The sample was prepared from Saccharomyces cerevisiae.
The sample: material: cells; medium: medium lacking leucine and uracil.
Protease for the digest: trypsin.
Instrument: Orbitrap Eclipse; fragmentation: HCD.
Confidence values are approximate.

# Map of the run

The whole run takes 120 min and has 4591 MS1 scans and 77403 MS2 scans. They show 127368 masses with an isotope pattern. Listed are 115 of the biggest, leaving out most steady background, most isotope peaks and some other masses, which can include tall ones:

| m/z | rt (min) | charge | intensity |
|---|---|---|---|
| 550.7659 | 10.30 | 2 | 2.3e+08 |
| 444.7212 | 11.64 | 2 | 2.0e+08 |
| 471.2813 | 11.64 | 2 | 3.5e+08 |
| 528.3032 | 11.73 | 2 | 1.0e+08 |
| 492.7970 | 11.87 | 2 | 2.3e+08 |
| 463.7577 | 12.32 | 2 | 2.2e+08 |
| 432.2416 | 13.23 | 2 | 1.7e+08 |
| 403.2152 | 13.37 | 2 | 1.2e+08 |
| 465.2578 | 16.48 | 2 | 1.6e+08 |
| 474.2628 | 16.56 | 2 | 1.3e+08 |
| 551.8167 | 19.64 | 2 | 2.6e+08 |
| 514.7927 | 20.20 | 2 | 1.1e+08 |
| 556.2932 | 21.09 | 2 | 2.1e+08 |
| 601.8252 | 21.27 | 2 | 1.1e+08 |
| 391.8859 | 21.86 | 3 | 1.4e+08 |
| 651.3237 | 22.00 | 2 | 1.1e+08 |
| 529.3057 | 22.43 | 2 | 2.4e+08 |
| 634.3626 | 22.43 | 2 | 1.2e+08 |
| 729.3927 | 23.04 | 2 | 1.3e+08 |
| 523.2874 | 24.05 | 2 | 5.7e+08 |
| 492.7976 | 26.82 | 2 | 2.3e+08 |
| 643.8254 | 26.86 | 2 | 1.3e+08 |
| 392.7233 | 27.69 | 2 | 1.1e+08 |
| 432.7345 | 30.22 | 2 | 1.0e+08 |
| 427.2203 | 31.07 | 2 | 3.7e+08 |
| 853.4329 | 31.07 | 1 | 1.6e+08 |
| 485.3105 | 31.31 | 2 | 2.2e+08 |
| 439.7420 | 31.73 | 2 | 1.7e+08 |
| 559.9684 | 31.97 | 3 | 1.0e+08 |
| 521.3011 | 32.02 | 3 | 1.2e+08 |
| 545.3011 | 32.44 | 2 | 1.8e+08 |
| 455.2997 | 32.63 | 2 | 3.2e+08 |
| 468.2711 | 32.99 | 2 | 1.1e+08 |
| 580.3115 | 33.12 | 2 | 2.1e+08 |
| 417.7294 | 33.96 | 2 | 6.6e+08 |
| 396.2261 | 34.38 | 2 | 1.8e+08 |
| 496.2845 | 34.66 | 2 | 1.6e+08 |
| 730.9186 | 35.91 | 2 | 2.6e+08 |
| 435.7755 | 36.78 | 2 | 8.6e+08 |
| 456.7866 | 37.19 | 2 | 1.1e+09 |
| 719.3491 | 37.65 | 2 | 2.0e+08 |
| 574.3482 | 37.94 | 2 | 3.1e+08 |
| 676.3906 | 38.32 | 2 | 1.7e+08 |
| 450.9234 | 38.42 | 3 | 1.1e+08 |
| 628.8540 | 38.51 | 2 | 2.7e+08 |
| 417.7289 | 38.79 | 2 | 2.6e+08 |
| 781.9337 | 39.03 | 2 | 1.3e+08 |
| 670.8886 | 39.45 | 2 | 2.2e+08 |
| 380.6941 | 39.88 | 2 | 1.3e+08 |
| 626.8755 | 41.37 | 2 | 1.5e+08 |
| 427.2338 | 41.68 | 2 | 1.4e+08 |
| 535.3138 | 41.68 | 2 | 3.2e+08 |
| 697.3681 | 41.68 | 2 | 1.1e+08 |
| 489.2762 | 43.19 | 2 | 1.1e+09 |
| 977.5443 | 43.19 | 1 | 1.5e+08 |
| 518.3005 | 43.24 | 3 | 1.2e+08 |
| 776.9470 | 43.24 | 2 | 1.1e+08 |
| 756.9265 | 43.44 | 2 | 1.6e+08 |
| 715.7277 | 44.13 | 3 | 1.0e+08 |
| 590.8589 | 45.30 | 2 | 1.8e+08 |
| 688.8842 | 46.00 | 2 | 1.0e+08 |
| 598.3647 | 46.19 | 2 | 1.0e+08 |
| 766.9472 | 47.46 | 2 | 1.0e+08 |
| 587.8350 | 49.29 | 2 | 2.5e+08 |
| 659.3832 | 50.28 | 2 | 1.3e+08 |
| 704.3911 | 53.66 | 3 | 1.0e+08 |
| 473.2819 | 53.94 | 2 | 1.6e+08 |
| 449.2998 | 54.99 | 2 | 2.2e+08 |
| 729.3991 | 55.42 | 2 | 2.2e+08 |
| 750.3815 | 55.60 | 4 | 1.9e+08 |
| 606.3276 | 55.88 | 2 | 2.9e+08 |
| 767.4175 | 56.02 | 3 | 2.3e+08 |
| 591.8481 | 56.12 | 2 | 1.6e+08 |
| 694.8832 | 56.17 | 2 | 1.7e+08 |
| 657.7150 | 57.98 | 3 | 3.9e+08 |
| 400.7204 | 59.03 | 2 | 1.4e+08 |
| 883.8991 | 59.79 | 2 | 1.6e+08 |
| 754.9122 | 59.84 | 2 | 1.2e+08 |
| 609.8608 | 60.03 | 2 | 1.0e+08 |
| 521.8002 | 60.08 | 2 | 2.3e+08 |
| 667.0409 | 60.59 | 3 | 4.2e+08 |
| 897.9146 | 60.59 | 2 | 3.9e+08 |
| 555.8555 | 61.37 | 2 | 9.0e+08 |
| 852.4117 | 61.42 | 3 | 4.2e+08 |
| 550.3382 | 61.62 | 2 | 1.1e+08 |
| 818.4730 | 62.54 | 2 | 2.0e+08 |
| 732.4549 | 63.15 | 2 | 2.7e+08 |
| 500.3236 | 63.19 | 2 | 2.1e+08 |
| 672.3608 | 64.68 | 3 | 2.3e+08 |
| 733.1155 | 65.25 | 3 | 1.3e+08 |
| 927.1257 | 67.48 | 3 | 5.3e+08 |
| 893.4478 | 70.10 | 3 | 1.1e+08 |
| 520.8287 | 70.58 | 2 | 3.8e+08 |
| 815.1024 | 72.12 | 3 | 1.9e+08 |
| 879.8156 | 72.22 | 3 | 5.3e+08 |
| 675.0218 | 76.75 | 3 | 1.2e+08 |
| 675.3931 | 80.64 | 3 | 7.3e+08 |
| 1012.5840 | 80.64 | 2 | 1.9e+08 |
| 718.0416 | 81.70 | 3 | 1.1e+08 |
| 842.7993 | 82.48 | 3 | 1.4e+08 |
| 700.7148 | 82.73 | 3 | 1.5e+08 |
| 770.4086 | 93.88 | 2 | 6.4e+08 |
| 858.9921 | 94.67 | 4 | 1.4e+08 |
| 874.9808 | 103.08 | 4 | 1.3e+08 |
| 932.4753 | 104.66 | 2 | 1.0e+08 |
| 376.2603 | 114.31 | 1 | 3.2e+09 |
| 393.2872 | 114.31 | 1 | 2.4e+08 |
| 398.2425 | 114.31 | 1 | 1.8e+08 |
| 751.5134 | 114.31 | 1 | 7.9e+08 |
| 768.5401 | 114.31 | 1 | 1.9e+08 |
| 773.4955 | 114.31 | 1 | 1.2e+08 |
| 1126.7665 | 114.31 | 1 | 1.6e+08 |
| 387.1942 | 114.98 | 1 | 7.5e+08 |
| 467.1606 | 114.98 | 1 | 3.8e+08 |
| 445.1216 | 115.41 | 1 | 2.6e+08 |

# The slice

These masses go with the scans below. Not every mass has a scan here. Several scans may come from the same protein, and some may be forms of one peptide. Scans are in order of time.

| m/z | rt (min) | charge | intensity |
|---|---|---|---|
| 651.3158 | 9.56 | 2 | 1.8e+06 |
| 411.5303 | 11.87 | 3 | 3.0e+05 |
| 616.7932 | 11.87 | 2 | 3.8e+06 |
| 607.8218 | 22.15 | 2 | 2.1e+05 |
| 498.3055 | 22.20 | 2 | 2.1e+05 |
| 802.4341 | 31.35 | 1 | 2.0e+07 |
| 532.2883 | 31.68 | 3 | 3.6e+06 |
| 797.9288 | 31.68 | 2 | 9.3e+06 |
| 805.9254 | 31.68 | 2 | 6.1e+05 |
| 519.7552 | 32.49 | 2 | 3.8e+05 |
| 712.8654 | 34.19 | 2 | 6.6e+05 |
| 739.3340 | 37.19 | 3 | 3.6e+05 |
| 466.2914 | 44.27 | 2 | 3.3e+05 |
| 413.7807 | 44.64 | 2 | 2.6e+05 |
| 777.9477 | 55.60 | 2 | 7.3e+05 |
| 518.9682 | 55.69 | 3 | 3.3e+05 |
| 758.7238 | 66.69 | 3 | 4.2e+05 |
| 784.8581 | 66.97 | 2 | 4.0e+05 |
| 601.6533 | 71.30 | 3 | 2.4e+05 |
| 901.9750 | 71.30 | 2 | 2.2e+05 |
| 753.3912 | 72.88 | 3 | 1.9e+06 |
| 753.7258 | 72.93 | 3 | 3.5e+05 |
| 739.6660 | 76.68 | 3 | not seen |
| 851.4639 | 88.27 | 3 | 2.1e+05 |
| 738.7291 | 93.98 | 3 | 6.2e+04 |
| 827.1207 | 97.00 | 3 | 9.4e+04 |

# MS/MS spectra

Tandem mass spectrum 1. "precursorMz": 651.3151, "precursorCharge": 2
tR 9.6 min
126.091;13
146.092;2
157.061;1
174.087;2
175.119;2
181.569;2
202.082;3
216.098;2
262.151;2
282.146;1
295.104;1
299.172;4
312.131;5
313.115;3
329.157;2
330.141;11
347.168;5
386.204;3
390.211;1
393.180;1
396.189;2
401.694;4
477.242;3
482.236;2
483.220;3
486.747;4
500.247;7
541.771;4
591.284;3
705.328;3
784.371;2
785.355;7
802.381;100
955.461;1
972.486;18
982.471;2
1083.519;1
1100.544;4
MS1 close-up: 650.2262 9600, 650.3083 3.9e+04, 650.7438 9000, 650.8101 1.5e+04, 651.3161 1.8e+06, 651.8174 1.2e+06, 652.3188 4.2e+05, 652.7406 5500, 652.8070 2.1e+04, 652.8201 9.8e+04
Candidates:
* NSQK[+42.0106]PNNSQSR	very strong, 99%
Protein: Transposon Ty1-MR1 Gag-Pol polyprotein (TY1B-MR1, Q04214) (or a close relative)
Marked peaks: 802.38 -> y7; 972.49 -> y8; 126.09 -> imm K(ac)-17; 330.14 -> b3; 785.36 -> y7-17; 500.25 -> b4; 347.17 -> b6-18(2+); 312.13 -> b3-18; 401.69 -> y7(2+); 541.77 -> y9-18(2+); 1100.54 -> y9; 486.75 -> y8(2+); 299.17 -> int. QK[+42.0106]; 705.33 -> y6; 477.24 -> y4; 483.22 -> b4-17; 313.12 -> b3-17; 202.08 -> b2; 386.20 -> int. SQK[+42.0106]; 591.28 -> y5; 262.15 -> y2; 174.09 -> a2; 175.12 -> y1; 784.37 -> y7-18; 482.24 -> b4-18; 216.10 -> int. SQ; 955.46 -> y8-17; 1083.52 -> y9-17; 390.21 -> y3; 393.18 -> y7-17(2+)

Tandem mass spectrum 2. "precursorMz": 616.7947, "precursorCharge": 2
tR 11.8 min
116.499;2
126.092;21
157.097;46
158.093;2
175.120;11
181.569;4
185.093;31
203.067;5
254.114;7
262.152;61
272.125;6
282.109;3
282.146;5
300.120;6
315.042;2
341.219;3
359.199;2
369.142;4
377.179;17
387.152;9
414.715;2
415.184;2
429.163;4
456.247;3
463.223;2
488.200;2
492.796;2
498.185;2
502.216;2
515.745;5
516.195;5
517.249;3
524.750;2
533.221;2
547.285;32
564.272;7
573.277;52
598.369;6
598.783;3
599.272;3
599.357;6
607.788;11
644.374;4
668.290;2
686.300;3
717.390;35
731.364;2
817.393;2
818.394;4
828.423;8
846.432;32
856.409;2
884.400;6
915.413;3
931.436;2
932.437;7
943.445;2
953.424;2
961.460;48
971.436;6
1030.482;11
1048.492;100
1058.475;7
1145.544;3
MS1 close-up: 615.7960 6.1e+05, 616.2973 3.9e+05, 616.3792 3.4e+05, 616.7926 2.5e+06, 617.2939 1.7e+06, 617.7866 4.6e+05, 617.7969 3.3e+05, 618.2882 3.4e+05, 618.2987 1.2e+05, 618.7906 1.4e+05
Candidates:
* SPSDEK[+42.0106]K[+42.0106]DSR	strong, 90%
Protein: Transposon Ty1-MR1 Gag-Pol polyprotein (TY1B-MR1, Q04214) (or a close relative)
Marked peaks: 1048.49 -> y8; 262.15 -> y2; 573.28 -> y9(2+); 961.46 -> y7; 157.10 -> a2; 717.39 -> y5; 547.29 -> y4; 846.43 -> y6; 185.09 -> b2; 126.09 -> imm K(ac)-17; 377.18 -> y3; 1030.48 -> y8-18; 175.12 -> y1; 607.79 -> precursor-18(2+); 387.15 -> b4; 828.42 -> y6-18; 254.11 -> b3-18; 1058.48 -> b9; 564.27 -> y9-18(2+); 272.13 -> b3; 300.12 -> int. PSD; 971.44 -> b8; 515.75 -> y8-18(2+); 203.07 -> int. SD; 516.20 -> b5; 369.14 -> b4-18; 429.16 -> int. PSDE; 341.22 -> int. K[+42.0106]K[+42.0106]; 599.27 -> int. PSDEK[+42.0106]; 1145.54 -> y9; 456.25 -> int. K[+42.0106]K[+42.0106]D; 686.30 -> b6; 282.11 -> int. PSD-18; 158.09 -> y1-17; 524.75 -> y8(2+); 498.19 -> b5-18; 953.42 -> b8-18; 502.22 -> int. SDEK[+42.0106]; 414.72 -> y6-18(2+); 415.18 -> int. DEK[+42.0106]; 488.20 -> a5; 668.29 -> b6-18; 943.45 -> y7-18; 856.41 -> b7; 359.20 -> y5(2+)

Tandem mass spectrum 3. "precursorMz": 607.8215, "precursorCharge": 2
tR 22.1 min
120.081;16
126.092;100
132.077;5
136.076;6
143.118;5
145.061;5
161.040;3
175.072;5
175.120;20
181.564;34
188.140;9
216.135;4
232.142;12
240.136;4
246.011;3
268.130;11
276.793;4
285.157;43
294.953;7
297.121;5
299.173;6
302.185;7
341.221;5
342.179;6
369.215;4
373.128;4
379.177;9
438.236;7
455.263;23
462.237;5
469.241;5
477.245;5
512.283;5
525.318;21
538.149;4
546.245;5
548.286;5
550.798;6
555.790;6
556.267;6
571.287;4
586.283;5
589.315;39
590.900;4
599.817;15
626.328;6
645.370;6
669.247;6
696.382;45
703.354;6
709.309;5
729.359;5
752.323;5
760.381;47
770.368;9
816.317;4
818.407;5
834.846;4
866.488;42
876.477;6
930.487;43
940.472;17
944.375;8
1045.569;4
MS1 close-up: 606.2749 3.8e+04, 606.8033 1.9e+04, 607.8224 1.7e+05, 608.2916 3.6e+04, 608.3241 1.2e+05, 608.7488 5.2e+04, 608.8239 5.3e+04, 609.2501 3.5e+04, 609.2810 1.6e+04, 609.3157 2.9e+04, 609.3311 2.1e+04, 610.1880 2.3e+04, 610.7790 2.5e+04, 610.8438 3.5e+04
Candidates: no peptide assigned

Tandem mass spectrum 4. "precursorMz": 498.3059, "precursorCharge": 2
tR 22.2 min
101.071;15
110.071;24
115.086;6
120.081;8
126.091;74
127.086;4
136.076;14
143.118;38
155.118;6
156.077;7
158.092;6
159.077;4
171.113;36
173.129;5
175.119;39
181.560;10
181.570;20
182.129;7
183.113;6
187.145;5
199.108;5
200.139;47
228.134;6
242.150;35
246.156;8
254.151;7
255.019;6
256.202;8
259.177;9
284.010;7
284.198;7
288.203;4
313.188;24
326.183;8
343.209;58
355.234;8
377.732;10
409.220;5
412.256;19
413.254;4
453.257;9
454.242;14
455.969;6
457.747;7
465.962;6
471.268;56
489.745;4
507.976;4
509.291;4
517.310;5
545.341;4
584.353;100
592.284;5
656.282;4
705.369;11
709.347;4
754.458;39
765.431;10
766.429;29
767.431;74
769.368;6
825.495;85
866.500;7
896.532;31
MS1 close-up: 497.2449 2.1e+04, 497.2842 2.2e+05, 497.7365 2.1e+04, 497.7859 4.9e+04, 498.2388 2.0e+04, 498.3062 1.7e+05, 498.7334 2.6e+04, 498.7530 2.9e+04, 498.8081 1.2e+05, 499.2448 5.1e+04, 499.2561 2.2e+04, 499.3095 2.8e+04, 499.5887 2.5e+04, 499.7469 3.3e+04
Candidates:
* VAAK[+42.0106]IQPAR	very strong, 99%
Protein: Acyl-protein thioesterase 1 (YLR118C, Q12354)
Marked peaks: 584.35 -> y5; 825.50 -> y7; 126.09 -> imm K(ac)-17; 343.21 -> y3; 471.27 -> y4; 175.12 -> y1; 754.46 -> y6; 143.12 -> a2; 171.11 -> b2; 242.15 -> b3; 896.53 -> y8; 313.19 -> int. AAK[+42.0106]; 412.26 -> b4; 101.07 -> imm Q; 454.24 -> y4-17; 377.73 -> y6(2+); 453.26 -> y4-18; 246.16 -> y2; 326.18 -> y3-17; 256.20 -> int. K[+42.0106]I-28; 355.23 -> int. AK[+42.0106]I; 284.20 -> int. K[+42.0106]I; 158.09 -> y1-17; 413.25 -> y7(2+)

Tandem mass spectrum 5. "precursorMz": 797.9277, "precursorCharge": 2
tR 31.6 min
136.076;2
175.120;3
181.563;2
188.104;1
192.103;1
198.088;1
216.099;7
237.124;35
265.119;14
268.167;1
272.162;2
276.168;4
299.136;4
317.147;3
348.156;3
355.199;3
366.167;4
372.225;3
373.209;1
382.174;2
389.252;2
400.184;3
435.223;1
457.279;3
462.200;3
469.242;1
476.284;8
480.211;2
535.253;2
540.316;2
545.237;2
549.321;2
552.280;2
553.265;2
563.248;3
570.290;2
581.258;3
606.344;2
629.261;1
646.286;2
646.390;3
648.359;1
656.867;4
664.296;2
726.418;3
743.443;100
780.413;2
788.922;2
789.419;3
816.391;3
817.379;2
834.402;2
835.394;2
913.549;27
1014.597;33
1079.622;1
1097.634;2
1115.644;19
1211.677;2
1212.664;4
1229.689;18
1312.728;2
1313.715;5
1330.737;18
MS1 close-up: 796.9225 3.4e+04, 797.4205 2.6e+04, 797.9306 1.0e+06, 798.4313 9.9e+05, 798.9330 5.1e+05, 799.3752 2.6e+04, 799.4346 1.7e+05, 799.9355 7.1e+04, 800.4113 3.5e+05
Candidates:
* TYTNTTK[+42.0106]PK[+42.0106]SITR	strong, 90%
Protein: Transposon Ty1-MR1 Gag-Pol polyprotein (TY1B-MR1, Q04214) (or a close relative)
Marked peaks: 743.44 -> y6; 237.12 -> a2; 1014.60 -> y8; 913.55 -> y7; 1115.64 -> y9; 1330.74 -> y11; 1229.69 -> y10; 265.12 -> b2; 476.28 -> y4; 216.10 -> int. TN; 1313.72 -> y11-17; 1212.66 -> y10-17; 276.17 -> y2; 366.17 -> b3; 656.87 -> y11-18(2+); 299.14 -> int. TNT-18; 175.12 -> y1; 317.15 -> int. TNT; 348.16 -> b3-18; 726.42 -> y6-17; 646.39 -> y5; 563.25 -> b5-18; 355.20 -> int. PK[+42.0106]S; 581.26 -> b5; 462.20 -> b4-18; 789.42 -> precursor-17(2+); 457.28 -> y7(2+); 372.23 -> y6(2+); 136.08 -> imm Y; 389.25 -> y3; 549.32 -> y9-18(2+); 1312.73 -> y11-18; 834.40 -> b7-18; 788.92 -> precursor-18(2+); 480.21 -> b4; 272.16 -> int. TK[+42.0106]; 553.27 -> a5; 664.30 -> b6-18; 1097.63 -> y9-18; 1211.68 -> y10-18; 835.39 -> b7-17; 606.34 -> y10-18(2+); 198.09 -> int. TN-18; 373.21 -> int. TTK[+42.0106]; 268.17 -> int. K[+42.0106]P; 188.10 -> int. TN-28

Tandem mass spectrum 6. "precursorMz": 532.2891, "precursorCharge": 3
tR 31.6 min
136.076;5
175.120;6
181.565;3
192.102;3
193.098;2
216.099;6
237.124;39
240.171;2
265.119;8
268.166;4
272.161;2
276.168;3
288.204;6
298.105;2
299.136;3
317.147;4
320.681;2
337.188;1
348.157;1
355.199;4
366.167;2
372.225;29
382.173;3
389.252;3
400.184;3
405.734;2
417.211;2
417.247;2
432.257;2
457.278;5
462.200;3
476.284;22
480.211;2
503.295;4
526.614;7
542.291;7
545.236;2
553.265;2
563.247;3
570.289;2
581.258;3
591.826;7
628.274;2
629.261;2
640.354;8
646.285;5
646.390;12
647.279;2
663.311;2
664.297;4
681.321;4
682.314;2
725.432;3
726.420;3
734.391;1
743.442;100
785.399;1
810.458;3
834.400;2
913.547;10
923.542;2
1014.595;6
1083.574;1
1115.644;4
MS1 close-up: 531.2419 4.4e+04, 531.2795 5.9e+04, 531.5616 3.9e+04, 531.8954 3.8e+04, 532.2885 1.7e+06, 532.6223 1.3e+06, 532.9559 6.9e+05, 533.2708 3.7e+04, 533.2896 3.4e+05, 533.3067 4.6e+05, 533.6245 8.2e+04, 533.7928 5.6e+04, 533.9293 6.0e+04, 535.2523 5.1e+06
The same neutral mass as scan 5, in a different charge state and at about the same time. The peaks in common include that scan's y4, y5, y6, y6(2+), y7, y7(2+), y8 and y9.
Candidates:
* TYTNTTK[+42.0106]PK[+42.0106]SITR	strong, 90%
Protein: Transposon Ty1-MR1 Gag-Pol polyprotein (TY1B-MR1, Q04214) (or a close relative)
Marked peaks: 743.44 -> y6; 237.12 -> a2; 372.23 -> y6(2+); 476.28 -> y4; 646.39 -> y5; 913.55 -> y7; 265.12 -> b2; 526.61 -> precursor-17(3+); 216.10 -> int. TN; 175.12 -> y1; 1014.60 -> y8; 136.08 -> imm Y; 457.28 -> y7(2+); 268.17 -> int. K[+42.0106]P; 355.20 -> int. PK[+42.0106]S; 317.15 -> int. TNT; 664.30 -> b6-18; 1115.64 -> y9; 389.25 -> y3; 299.14 -> int. TNT-18; 276.17 -> y2; 581.26 -> b5; 563.25 -> b5-18; 726.42 -> y6-17; 725.43 -> y6-18; 462.20 -> b4-18; 834.40 -> b7-18; 240.17 -> int. K[+42.0106]P-28; 272.16 -> int. TK[+42.0106]; 366.17 -> b3; 480.21 -> b4; 553.27 -> a5; 348.16 -> b3-18; 337.19 -> int. PK[+42.0106]S-18

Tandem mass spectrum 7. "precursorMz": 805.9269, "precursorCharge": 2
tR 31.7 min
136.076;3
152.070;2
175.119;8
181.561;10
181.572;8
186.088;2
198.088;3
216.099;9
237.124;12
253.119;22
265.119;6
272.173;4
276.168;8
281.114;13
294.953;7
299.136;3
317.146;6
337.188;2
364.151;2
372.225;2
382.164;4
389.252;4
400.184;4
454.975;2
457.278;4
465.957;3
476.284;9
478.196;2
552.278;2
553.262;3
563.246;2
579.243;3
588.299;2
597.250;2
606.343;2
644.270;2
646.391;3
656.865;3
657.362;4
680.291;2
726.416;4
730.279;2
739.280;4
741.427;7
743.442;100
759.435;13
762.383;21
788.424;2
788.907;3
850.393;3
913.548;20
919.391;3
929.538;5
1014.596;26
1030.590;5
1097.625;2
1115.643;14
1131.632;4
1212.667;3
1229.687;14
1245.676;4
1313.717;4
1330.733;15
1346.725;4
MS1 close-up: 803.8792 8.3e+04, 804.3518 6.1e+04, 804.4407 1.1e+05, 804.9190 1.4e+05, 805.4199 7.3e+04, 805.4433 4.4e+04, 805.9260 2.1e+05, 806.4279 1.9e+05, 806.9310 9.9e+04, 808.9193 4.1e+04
Compared with scan 6, the neutral mass is about 15.99 Da heavier. Recurring here: that scan's b2, y1, y2, y3 and y4. Shifted by that mass: scan 6's y7 to 929.54, y8 to 1030.59, y9 to 1131.63.
Candidates:
* TYTNTTKPK[+100.0160]SITR	weak, 55%
* TYTNTTK[+100.0160]PKSITR	very weak, 35%
Too few site-determining ions to place the modification firmly.
Protein: Transposon Ty1-MR1 Gag-Pol polyprotein (TY1B-MR1, Q04214) (or a close relative)
Marked peaks for the first candidate: 237.12 -> a2; 476.28 -> y4; 175.12 -> y1; 276.17 -> y2; 265.12 -> b2; 929.54 -> y7; 1030.59 -> y8; 1245.68 -> y10; 1131.63 -> y9; 1346.73 -> y11; 389.25 -> y3; 136.08 -> imm Y; 563.25 -> b5-18; 372.23 -> y3-17

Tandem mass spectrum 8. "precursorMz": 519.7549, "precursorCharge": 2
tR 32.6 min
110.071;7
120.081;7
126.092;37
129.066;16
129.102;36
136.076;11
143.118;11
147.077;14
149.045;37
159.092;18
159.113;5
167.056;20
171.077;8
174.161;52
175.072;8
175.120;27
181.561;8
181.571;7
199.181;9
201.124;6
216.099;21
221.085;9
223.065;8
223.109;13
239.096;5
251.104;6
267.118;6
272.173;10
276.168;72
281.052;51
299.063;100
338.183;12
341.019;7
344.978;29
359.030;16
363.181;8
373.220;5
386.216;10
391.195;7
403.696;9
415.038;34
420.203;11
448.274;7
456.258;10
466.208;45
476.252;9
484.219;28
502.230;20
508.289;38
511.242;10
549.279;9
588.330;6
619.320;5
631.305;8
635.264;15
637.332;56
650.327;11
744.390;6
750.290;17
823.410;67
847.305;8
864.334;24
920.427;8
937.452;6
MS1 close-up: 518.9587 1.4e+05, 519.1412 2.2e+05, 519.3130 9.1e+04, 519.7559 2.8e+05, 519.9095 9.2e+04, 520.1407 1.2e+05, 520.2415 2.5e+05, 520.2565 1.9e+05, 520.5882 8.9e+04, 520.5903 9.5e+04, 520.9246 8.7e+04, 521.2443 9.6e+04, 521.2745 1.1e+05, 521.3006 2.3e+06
Candidates:
* TNWEK[+42.0106]YR	very strong, 99%
Protein: Intrastrand cross-link recognition protein (IXR1, P33417)
Marked peaks: 823.41 -> y5; 637.33 -> y4; 508.29 -> y3; 126.09 -> imm K(ac)-17; 175.12 -> y1; 216.10 -> b2; 159.09 -> imm W; 338.18 -> y2; 136.08 -> imm Y; 143.12 -> imm K(ac); 511.24 -> precursor-17(2+); 403.70 -> y5-17(2+); 920.43 -> y6-17; 937.45 -> y6; 619.32 -> y4-18

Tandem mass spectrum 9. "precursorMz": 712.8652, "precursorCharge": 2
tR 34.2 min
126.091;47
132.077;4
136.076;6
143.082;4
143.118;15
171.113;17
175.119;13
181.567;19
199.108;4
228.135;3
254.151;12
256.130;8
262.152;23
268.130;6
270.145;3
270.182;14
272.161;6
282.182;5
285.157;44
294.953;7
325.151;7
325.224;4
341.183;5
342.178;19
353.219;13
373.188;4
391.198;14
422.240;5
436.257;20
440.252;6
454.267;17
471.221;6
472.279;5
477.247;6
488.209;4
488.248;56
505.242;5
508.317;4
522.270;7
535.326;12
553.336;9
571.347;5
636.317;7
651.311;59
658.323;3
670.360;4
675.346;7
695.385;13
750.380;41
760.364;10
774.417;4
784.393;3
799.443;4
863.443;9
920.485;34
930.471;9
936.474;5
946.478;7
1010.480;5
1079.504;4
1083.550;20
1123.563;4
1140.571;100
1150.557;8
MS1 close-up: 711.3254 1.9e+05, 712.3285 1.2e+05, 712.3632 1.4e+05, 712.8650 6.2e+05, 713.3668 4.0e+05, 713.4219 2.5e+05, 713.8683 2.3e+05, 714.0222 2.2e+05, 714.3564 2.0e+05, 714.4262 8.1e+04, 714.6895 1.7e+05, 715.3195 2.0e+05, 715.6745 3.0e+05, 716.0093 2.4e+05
Candidates:
* NK[+42.0106]GYK[+42.0106]VYPESR	strong, 90%
Protein: Mitochondrial import protein 1 (MIM1, Q08176)
Marked peaks: 1140.57 -> y9; 651.31 -> y5; 488.25 -> y4; 126.09 -> imm K(ac)-17; 285.16 -> b2; 750.38 -> y6; 920.49 -> y7; 262.15 -> y2; 1083.55 -> y8; 342.18 -> b3; 143.12 -> imm K(ac); 391.20 -> y3; 270.18 -> int. K[+42.0106]V; 175.12 -> y1; 325.15 -> b3-17; 675.35 -> b5; 471.22 -> y4-17; 268.13 -> b2-17; 136.08 -> imm Y; 477.25 -> a4; 505.24 -> b4; 774.42 -> b6; 373.19 -> y3-18; 658.32 -> b5-17; 228.14 -> int. K[+42.0106]G

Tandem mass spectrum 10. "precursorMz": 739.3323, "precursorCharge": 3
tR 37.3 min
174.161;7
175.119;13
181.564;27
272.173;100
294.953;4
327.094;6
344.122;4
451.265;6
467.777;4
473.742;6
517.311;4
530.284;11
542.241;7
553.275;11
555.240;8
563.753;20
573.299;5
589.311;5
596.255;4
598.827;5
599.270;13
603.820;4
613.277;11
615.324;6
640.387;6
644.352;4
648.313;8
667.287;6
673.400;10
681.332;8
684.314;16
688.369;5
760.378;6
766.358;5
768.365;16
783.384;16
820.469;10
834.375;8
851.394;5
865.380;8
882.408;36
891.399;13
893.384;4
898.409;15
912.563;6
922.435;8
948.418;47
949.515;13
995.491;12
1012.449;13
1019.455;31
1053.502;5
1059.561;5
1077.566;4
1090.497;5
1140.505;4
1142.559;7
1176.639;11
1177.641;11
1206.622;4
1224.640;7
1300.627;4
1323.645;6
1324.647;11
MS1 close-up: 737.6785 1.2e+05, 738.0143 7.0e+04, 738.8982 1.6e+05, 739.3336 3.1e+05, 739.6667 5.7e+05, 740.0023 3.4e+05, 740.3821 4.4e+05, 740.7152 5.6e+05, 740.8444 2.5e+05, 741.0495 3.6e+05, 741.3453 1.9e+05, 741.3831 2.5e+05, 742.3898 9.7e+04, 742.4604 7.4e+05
Candidates:
* APMGANAAVDNNAAGGGEFNDPR	very strong, 98%
Protein: Coupling of ubiquitin conjugation to ER degradation protein 1 (CUE1, P38428)
Marked peaks: 272.17 -> y2; 948.42 -> y9; 1019.46 -> y10; 783.38 -> b9; 684.31 -> b8; 898.41 -> b10; 175.12 -> y1; 891.40 -> y8; 1012.45 -> b11; 613.28 -> b7; 834.38 -> y7; 648.31 -> y5; 542.24 -> b6; 667.29 -> b8-17; 1090.50 -> y11; 766.36 -> b9-17; 596.26 -> b7-17; 344.12 -> int. DNN

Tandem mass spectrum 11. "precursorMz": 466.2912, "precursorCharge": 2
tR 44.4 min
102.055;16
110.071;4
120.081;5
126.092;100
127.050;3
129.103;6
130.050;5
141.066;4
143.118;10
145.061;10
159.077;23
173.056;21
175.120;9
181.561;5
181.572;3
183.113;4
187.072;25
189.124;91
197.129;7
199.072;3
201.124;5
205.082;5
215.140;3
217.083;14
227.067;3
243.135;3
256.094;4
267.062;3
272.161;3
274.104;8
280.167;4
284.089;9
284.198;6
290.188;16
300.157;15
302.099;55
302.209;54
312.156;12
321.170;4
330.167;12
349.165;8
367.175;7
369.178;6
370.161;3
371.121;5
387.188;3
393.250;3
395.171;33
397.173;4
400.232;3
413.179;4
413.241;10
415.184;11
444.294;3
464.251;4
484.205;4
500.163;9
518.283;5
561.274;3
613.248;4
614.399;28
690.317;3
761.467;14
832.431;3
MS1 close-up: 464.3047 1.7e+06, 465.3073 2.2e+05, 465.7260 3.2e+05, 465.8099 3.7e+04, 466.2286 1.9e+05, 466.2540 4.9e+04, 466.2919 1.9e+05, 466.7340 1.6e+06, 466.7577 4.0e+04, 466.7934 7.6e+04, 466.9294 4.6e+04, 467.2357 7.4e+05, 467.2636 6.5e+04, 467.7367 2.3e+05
Candidates:
* K[+42.0106]FGLVK[+42.0106]R	weak, 40%
Protein: rRNA-processing protein FCF1 (FCF1, Q05498), if the peptide is right
Marked peaks: 126.09 -> imm K(ac)-17; 614.40 -> y5; 290.19 -> a2; 761.47 -> y6; 143.12 -> a1; 175.12 -> y1; 120.08 -> imm F; 444.29 -> y3

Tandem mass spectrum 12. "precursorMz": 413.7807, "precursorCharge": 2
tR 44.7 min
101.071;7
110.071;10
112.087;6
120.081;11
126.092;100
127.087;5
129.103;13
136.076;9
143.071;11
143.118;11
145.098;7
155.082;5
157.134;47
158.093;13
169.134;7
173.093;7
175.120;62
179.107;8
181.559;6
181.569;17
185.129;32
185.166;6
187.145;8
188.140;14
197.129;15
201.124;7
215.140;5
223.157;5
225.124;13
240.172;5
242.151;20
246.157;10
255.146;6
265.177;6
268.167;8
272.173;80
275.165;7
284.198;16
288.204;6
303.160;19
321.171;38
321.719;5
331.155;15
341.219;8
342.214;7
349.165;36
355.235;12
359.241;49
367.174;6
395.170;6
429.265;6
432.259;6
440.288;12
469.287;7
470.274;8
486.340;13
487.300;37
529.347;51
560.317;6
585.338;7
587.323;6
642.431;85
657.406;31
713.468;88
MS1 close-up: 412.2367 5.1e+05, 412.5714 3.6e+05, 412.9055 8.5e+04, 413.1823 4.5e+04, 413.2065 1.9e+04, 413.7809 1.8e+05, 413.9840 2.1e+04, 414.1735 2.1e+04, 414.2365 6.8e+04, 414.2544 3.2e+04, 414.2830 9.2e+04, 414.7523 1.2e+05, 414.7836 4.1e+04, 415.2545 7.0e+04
Candidates:
* IALK[+42.0106]LAR	strong, 95%
Protein: rRNA-processing protein FCF1 (FCF1, Q05498)
Marked peaks: 126.09 -> imm K(ac)-17; 713.47 -> y6; 642.43 -> y5; 175.12 -> y1; 529.35 -> y4; 359.24 -> y3; 157.13 -> a2; 185.13 -> b2; 158.09 -> y1-17; 355.24 -> int. ALK[+42.0106]; 143.12 -> imm K(ac); 246.16 -> y2; 342.21 -> y3-17; 265.18 -> y4(2+); 112.09 -> imm R-17; 321.72 -> y5(2+)

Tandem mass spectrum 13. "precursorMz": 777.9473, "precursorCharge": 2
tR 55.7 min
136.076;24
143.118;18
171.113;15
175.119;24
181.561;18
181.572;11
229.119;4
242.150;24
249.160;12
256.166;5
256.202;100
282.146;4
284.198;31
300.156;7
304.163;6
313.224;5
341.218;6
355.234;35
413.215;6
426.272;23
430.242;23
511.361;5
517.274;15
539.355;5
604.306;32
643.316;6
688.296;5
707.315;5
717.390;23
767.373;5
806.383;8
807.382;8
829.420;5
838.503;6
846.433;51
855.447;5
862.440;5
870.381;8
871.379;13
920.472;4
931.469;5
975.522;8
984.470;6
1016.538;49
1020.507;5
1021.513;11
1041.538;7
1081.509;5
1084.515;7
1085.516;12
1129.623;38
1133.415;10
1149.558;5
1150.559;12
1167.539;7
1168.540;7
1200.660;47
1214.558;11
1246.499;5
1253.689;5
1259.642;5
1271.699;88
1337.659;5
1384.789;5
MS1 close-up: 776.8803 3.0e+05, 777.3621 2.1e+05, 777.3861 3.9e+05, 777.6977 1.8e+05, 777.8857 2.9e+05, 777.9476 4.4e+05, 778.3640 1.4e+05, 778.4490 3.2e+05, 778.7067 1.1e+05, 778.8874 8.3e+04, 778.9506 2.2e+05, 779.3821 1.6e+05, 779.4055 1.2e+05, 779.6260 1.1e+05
Candidates:
* K[+42.0106]IAALK[+42.0106]EISSPGTR	strong, 90%
Protein: Mitochondrial import protein 1 (MIM1, Q08176)
Marked peaks: 256.20 -> a2; 1271.70 -> y12; 846.43 -> y8; 1016.54 -> y9; 1200.66 -> y11; 1129.62 -> y10; 355.23 -> b3; 604.31 -> y6; 284.20 -> b2; 175.12 -> y1; 717.39 -> y7; 430.24 -> y4; 426.27 -> b4; 143.12 -> a1; 517.27 -> y5; 300.16 -> int. K[+42.0106]E; 413.22 -> y4-17; 838.50 -> b7; 1384.79 -> y13; 256.17 -> int. IAA; 511.36 -> a5; 539.36 -> b5; 1253.69 -> y12-18; 282.15 -> int. K[+42.0106]E-18

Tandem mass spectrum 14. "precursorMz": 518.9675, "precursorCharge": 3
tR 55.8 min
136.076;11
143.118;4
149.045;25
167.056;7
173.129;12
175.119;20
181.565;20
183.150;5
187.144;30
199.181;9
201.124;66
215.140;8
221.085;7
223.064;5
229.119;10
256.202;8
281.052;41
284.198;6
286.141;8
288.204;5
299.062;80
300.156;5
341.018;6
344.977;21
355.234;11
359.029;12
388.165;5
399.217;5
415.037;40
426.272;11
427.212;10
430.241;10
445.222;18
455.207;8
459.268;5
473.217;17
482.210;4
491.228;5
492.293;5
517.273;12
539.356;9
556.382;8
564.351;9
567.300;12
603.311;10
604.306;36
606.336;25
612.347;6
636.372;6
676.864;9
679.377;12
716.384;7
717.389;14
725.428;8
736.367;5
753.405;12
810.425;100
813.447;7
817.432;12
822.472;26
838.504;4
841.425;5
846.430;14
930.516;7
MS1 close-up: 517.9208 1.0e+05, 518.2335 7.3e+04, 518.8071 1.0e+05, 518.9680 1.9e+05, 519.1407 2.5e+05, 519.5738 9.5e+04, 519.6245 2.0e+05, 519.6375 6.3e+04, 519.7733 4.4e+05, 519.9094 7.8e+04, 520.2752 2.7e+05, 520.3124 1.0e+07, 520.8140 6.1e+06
The same neutral mass as scan 13, in a different charge state and at about the same time. Recurring here: that scan's b5, b7, y1, y4, y5, y6, y7 and y8.
Candidates:
* K[+42.0106]IAALK[+42.0106]EISSPGTR	strong, 90%
Protein: Mitochondrial import protein 1 (MIM1, Q08176)
Marked peaks: 604.31 -> y6; 175.12 -> y1; 846.43 -> y8; 717.39 -> y7; 517.27 -> y5; 426.27 -> b4; 355.23 -> b3; 430.24 -> y4; 539.36 -> b5; 256.20 -> a2; 284.20 -> b2; 143.12 -> a1; 838.50 -> b7

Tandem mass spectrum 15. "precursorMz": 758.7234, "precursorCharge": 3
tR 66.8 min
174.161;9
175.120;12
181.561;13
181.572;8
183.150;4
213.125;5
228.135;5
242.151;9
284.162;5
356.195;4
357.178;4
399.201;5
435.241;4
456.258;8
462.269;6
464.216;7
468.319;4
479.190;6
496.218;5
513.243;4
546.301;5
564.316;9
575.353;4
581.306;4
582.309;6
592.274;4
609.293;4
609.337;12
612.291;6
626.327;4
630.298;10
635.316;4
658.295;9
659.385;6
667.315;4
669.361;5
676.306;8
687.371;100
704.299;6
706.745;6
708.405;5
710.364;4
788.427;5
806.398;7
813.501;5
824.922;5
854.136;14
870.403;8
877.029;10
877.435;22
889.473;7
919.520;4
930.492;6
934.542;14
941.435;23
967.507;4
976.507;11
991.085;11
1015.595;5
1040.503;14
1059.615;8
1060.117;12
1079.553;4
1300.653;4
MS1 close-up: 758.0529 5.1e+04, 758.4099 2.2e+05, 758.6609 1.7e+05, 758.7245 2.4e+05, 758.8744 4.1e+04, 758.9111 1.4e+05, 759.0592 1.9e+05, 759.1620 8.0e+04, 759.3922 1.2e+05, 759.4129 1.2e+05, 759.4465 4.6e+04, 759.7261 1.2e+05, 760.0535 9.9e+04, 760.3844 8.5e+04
Candidates:
* LNNNGIPINNK[+42.0106]VAC[+57.0215]QFIM[+15.9949]R	very strong, 99%
Protein: Transposon Ty1-MR1 Gag-Pol polyprotein (TY1B-MR1, Q04214) (or a close relative)
Marked peaks: 941.44 -> y7; 877.44 -> y7-64; 1040.50 -> y8; 175.12 -> y1; 976.51 -> y8-64; 870.40 -> y6; 806.40 -> y6-64; 582.31 -> y4; 496.22 -> b5-17; 228.14 -> b2; 824.92 -> y13(2+); 513.24 -> b5; 710.36 -> y5; 435.24 -> y3; 626.33 -> b6

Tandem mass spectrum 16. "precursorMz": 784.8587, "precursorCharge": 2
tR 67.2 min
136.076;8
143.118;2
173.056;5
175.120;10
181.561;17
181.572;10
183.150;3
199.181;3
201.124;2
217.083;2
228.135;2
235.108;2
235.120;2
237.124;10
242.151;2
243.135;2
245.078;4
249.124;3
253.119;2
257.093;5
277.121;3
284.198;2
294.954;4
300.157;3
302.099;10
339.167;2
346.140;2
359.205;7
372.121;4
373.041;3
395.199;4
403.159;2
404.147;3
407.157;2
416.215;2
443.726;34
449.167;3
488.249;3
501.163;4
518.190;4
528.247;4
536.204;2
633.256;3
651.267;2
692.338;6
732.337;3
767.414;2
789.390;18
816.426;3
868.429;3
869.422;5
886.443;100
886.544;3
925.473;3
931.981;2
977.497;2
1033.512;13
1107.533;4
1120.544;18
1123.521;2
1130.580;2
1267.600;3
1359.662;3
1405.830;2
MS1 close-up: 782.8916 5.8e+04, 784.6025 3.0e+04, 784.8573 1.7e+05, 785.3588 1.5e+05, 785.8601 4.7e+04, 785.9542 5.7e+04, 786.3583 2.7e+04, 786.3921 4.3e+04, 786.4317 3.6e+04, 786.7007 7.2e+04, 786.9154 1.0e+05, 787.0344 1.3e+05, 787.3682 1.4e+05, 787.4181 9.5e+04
Candidates:
* GDEFSFPPGFEPSR	very strong, 99%
Protein: Coupling of ubiquitin conjugation to ER degradation protein 1 (CUE1, P38428)
Marked peaks: 886.44 -> y8; 443.73 -> y8(2+); 789.39 -> y7; 1120.54 -> y10; 1033.51 -> y9; 175.12 -> y1; 302.10 -> b3; 359.21 -> y3; 692.34 -> y6; 173.06 -> b2; 869.42 -> y8-17; 518.19 -> b5-18; 245.08 -> int. DE; 528.25 -> int. PPGFE; 395.20 -> y7(2+); 868.43 -> y8-18; 277.12 -> int. EF; 449.17 -> b4; 249.12 -> int. EF-28; 488.25 -> y4; 536.20 -> b5; 235.11 -> int. FS; 217.08 -> int. DE-28

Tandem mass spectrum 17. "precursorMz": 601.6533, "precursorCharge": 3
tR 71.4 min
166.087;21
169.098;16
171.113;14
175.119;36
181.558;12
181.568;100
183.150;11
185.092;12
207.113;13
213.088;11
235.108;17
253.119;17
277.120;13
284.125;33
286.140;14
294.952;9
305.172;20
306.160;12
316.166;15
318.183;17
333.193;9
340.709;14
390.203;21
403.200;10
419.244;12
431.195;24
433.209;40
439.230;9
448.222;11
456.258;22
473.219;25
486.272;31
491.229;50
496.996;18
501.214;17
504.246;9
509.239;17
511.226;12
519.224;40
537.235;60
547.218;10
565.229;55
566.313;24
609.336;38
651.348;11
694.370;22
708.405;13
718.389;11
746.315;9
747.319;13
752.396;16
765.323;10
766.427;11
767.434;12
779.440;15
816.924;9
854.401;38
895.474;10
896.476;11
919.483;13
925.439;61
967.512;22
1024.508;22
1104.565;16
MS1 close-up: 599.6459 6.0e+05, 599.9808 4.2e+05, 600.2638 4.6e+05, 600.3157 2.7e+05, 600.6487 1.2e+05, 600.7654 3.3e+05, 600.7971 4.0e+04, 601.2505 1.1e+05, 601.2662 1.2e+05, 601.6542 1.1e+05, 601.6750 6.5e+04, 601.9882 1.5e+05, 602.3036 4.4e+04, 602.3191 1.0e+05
Candidates:
* GIPINNK[+42.0106]VAC[+57.0215]QFIMR	very strong, 99%
Protein: Transposon Ty1-MR1 Gag-Pol polyprotein (TY1B-MR1, Q04214) (or a close relative)
Marked peaks: 925.44 -> y7; 854.40 -> y6; 609.34 -> b6; 175.12 -> y1; 566.31 -> y4; 694.37 -> y5; 1024.51 -> y8; 779.44 -> b7; 171.11 -> b2; 708.41 -> int. PINNK[+42.0106]V; 306.16 -> y2; 419.24 -> y3; 439.23 -> int. PINN; 816.92 -> y13(2+); 504.25 -> y8-17(2+)

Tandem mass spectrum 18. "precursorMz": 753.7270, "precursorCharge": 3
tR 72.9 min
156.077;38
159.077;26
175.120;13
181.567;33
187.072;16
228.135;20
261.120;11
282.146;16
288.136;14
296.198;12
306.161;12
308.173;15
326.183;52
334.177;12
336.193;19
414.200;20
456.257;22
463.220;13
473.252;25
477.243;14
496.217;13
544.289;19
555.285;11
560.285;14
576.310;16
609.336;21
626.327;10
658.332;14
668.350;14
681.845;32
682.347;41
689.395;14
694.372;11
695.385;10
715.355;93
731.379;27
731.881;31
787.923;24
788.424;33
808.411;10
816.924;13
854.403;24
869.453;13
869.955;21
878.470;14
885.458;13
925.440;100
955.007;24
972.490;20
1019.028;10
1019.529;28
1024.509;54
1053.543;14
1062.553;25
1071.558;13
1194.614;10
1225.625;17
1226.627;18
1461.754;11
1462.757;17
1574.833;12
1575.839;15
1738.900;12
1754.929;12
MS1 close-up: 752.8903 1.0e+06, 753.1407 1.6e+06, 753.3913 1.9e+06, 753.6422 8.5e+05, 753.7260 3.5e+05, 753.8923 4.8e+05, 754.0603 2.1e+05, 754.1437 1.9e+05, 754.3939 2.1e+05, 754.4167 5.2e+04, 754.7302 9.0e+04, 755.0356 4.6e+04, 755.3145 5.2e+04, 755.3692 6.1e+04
Candidates:
* LNNNGIPINNK[+42.0106]VAC[+57.0215]QFIMR as its M+1 isotope	very strong, 99%
Protein: Transposon Ty1-MR1 Gag-Pol polyprotein (TY1B-MR1, Q04214) (or a close relative)
Marked peaks: 925.44 -> y7; 1024.51 -> y8; 854.40 -> y6; 609.34 -> int. PINNK[+42.0106]; 228.14 -> b2; 816.92 -> y13(2+); 175.12 -> y1; 463.22 -> y7(2+); 496.22 -> b5-17; 306.16 -> y2; 694.37 -> y5; 808.41 -> y13-17(2+); 1194.61 -> y9; 626.33 -> b6

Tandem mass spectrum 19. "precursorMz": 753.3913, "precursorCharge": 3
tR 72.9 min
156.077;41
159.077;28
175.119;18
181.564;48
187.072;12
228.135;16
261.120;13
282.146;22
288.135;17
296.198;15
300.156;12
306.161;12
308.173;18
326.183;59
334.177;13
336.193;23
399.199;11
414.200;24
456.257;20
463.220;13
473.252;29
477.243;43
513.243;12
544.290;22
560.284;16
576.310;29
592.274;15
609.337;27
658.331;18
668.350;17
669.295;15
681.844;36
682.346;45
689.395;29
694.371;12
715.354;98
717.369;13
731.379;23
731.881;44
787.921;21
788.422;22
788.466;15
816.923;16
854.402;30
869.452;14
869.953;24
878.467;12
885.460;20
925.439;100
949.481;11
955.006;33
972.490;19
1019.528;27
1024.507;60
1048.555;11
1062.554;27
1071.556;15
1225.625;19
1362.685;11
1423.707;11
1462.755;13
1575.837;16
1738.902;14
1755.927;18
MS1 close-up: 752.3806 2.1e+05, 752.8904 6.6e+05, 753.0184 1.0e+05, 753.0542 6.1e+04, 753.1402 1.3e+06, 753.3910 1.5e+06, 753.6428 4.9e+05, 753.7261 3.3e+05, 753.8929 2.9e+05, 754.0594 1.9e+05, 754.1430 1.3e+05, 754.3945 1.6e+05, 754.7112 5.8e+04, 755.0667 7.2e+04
Relative to scan 15, this peptide measures about 16.00 Da lighter. Shared peaks include scan 15's b2, b5 and y1. Shifted by that mass, divided by the ion's charge: that scan's y5 to 694.37, y6 to 854.40, y7 to 925.44, y8 to 1024.51, y13(2+) to 816.92.
Candidates:
* LNNNGIPINNK[+42.0106]VAC[+57.0215]QFIMR	very strong, 99%
Protein: Transposon Ty1-MR1 Gag-Pol polyprotein (TY1B-MR1, Q04214) (or a close relative)
Marked peaks: 925.44 -> y7; 1024.51 -> y8; 854.40 -> y6; 175.12 -> y1; 816.92 -> y13(2+); 228.14 -> b2; 463.22 -> y7(2+); 513.24 -> b5; 306.16 -> y2; 694.37 -> y5

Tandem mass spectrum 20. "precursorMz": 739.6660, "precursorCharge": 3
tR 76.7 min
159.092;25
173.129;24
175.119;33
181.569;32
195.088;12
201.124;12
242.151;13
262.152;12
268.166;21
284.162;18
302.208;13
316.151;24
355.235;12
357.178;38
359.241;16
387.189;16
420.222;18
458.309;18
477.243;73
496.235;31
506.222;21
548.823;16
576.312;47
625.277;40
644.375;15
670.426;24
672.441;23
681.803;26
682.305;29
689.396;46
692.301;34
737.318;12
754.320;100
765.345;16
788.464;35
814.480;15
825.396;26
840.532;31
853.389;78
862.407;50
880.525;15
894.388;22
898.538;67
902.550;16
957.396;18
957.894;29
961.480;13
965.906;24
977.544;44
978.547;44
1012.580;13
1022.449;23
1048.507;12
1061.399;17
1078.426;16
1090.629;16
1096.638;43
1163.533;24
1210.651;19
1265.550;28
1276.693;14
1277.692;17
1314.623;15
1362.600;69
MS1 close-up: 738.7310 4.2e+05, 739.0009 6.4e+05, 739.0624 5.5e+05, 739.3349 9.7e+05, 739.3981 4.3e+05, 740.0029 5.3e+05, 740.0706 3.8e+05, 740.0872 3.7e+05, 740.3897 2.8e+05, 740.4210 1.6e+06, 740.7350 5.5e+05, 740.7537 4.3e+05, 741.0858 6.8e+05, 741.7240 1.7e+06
Candidates: unknown

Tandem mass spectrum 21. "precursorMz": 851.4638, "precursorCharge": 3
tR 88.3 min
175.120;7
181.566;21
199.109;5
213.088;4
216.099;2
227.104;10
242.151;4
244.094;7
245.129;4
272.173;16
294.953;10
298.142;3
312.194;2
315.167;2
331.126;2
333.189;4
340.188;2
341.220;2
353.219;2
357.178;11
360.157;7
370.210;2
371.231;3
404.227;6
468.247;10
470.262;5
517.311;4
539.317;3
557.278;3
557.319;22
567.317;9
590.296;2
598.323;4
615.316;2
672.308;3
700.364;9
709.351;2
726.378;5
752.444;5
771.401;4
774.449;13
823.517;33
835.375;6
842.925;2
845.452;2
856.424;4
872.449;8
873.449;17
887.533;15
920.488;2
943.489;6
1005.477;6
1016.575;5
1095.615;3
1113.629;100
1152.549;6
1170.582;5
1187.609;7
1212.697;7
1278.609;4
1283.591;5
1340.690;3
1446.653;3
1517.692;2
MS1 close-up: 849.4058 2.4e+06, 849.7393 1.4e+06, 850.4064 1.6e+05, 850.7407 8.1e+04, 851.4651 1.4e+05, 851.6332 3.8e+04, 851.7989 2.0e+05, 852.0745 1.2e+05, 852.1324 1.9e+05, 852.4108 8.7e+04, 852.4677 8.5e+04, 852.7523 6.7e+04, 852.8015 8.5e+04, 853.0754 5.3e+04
Candidates:
* NELLQQFPEAK[+42.0106]VPELSK[+42.0106]LASAR	strong, 90%
Protein: Intrastrand cross-link recognition protein (IXR1, P33417)
Marked peaks: 1113.63 -> y10; 557.32 -> y10(2+); 873.45 -> b7; 887.53 -> y8; 774.45 -> y7; 357.18 -> b3; 468.25 -> int. PEAK[+42.0106]; 227.10 -> int. PE; 567.32 -> int. PEAK[+42.0106]V; 244.09 -> b2; 1212.70 -> y11; 175.12 -> y1; 404.23 -> y4; 726.38 -> b6; 1016.58 -> y9; 199.11 -> int. PE-28; 1170.58 -> b10; 470.26 -> b4; 856.42 -> b7-17; 245.13 -> int. FP; 242.15 -> int. LQ; 517.31 -> y5; 598.32 -> b5; 333.19 -> y3; 371.23 -> int. LSK[+42.0106]; 1340.69 -> b11; 298.14 -> int. PEA; 1095.62 -> y10-18; 341.22 -> int. AK[+42.0106]V; 340.19 -> int. PEL; 845.45 -> a7; 709.35 -> b6-17; 216.10 -> a2; 353.22 -> int. LSK[+42.0106]-18; 370.21 -> int. LQQ

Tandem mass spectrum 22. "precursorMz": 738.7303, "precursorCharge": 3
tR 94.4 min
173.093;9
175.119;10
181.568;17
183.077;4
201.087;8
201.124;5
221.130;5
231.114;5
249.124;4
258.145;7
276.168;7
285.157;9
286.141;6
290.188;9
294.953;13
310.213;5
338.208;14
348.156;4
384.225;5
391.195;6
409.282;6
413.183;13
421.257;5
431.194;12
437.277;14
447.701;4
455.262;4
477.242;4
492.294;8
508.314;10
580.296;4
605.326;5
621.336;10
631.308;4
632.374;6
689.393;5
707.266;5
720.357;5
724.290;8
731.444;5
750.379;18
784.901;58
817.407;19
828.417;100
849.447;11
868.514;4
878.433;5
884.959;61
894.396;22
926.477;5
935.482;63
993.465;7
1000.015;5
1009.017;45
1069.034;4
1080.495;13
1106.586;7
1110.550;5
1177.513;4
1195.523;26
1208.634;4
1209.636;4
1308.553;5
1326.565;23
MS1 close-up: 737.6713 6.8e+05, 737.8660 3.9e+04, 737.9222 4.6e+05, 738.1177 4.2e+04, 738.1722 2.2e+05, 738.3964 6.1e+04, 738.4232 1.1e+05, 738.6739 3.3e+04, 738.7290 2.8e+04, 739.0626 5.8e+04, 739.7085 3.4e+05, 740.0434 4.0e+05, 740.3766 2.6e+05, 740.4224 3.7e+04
Candidates: no peptide assigned

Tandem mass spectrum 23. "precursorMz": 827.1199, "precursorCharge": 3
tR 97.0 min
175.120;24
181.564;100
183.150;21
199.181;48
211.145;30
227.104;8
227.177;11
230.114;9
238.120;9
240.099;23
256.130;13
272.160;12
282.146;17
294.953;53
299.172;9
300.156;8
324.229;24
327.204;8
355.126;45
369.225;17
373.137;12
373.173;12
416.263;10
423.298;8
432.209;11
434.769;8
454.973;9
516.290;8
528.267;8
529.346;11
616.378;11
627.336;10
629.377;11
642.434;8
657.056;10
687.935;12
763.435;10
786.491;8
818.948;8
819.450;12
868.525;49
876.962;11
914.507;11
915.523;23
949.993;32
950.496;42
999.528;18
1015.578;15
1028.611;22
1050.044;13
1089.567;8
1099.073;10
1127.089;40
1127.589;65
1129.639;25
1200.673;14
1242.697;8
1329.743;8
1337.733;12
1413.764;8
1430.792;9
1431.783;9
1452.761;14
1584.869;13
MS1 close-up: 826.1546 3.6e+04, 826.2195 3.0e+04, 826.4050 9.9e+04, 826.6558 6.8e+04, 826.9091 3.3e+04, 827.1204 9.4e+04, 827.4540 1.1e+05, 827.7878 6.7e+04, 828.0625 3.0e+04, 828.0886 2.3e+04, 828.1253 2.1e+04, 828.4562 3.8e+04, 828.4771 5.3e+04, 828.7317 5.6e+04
Candidates:
* LIGPTVFDALDHANFPELLAK[+42.0106]R	very strong, 99%
Protein: Histone-lysine N-methyltransferase, H3 lysine-4 specific (SET1, P38827)
Marked peaks: 1127.59 -> y20(2+) isotope; 868.53 -> y7; 199.18 -> a2; 950.50 -> y16(2+) isotope; 1127.09 -> y20(2+); 949.99 -> y16(2+); 1129.64 -> y9; 175.12 -> y1; 999.53 -> y17(2+); 1200.67 -> y10; 1452.76 -> y12; 1050.04 -> y18(2+); 256.13 -> int. GPT; 1337.73 -> y11; 819.45 -> y14(2+) isotope; 529.35 -> y4; 227.18 -> b2; 914.51 -> b9; 416.26 -> y3; 238.12 -> int. GPT-18; 300.16 -> int. DAL; 1089.57 -> y19-18(2+); 818.95 -> y14(2+); 642.43 -> y5; 434.77 -> y7(2+)

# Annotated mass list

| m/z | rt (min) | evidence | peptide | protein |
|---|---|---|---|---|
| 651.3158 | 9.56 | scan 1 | NSQK[+42.0106]PNNSQSR | TY1B-MR1 (or a close relative) |
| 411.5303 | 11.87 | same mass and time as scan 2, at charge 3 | SPSDEK[+42.0106]K[+42.0106]DSR | TY1B-MR1 (or a close relative) |
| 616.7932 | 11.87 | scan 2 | SPSDEK[+42.0106]K[+42.0106]DSR | TY1B-MR1 (or a close relative) |
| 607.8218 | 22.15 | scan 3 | unknown | - |
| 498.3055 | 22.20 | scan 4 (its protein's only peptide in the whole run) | VAAK[+42.0106]IQPAR | YLR118C (rests on one peptide) |
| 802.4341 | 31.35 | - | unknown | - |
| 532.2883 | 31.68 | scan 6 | TYTNTTK[+42.0106]PK[+42.0106]SITR | TY1B-MR1 (or a close relative) |
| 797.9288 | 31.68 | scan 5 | TYTNTTK[+42.0106]PK[+42.0106]SITR | TY1B-MR1 (or a close relative) |
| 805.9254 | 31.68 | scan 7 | TYTNTTKPK[+100.0160]SITR (site uncertain) | TY1B-MR1 (or a close relative) |
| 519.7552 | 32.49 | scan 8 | TNWEK[+42.0106]YR | IXR1 |
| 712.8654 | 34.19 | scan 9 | NK[+42.0106]GYK[+42.0106]VYPESR | MIM1 |
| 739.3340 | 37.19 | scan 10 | APMGANAAVDNNAAGGGEFNDPR | CUE1 |
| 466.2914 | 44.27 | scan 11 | K[+42.0106]FGLVK[+42.0106]R (only a guess) | FCF1, if the peptide is right |
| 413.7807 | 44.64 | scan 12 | IALK[+42.0106]LAR | FCF1 |
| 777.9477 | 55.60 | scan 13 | K[+42.0106]IAALK[+42.0106]EISSPGTR | MIM1 |
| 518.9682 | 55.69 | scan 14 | K[+42.0106]IAALK[+42.0106]EISSPGTR | MIM1 |
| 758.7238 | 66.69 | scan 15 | LNNNGIPINNK[+42.0106]VAC[+57.0215]QFIM[+15.9949]R | TY1B-MR1 (or a close relative) |
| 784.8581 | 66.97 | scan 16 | GDEFSFPPGFEPSR | CUE1 |
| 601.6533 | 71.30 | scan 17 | GIPINNK[+42.0106]VAC[+57.0215]QFIMR | TY1B-MR1 (or a close relative) |
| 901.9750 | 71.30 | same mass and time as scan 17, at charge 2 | GIPINNK[+42.0106]VAC[+57.0215]QFIMR | TY1B-MR1 (or a close relative) |
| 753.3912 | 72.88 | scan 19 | LNNNGIPINNK[+42.0106]VAC[+57.0215]QFIMR | TY1B-MR1 (or a close relative) |
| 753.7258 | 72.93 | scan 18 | LNNNGIPINNK[+42.0106]VAC[+57.0215]QFIMR as its M+1 isotope | TY1B-MR1 (or a close relative) |
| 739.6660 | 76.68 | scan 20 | unknown | - |
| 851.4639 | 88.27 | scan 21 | NELLQQFPEAK[+42.0106]VPELSK[+42.0106]LASAR | IXR1 |
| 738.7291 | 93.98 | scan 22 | unknown | - |
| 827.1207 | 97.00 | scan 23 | LIGPTVFDALDHANFPELLAK[+42.0106]R | SET1 |

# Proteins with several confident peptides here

- Scans 1, 2, 5, 6, 7, 15, 17, 18 and 19: 5 peptides of Transposon Ty1-MR1 Gag-Pol polyprotein (TY1B-MR1, Q04214). These scans cover residues 297-315 and 363-396 of its 1755 residues. Each could also come from a close relative.
- Scans 8 and 21: 2 peptides of Intrastrand cross-link recognition protein (IXR1, P33417). These scans cover residues 377-398 and 416-422 of its 597 residues.
- Scans 9, 13 and 14: 2 peptides of Mitochondrial import protein 1 (MIM1, Q08176). These scans cover residues 81-105 of its 113 residues.
- Scans 10 and 16: 2 peptides of Coupling of ubiquitin conjugation to ER degradation protein 1 (CUE1, P38428). These scans cover residues 105-141 of its 203 residues.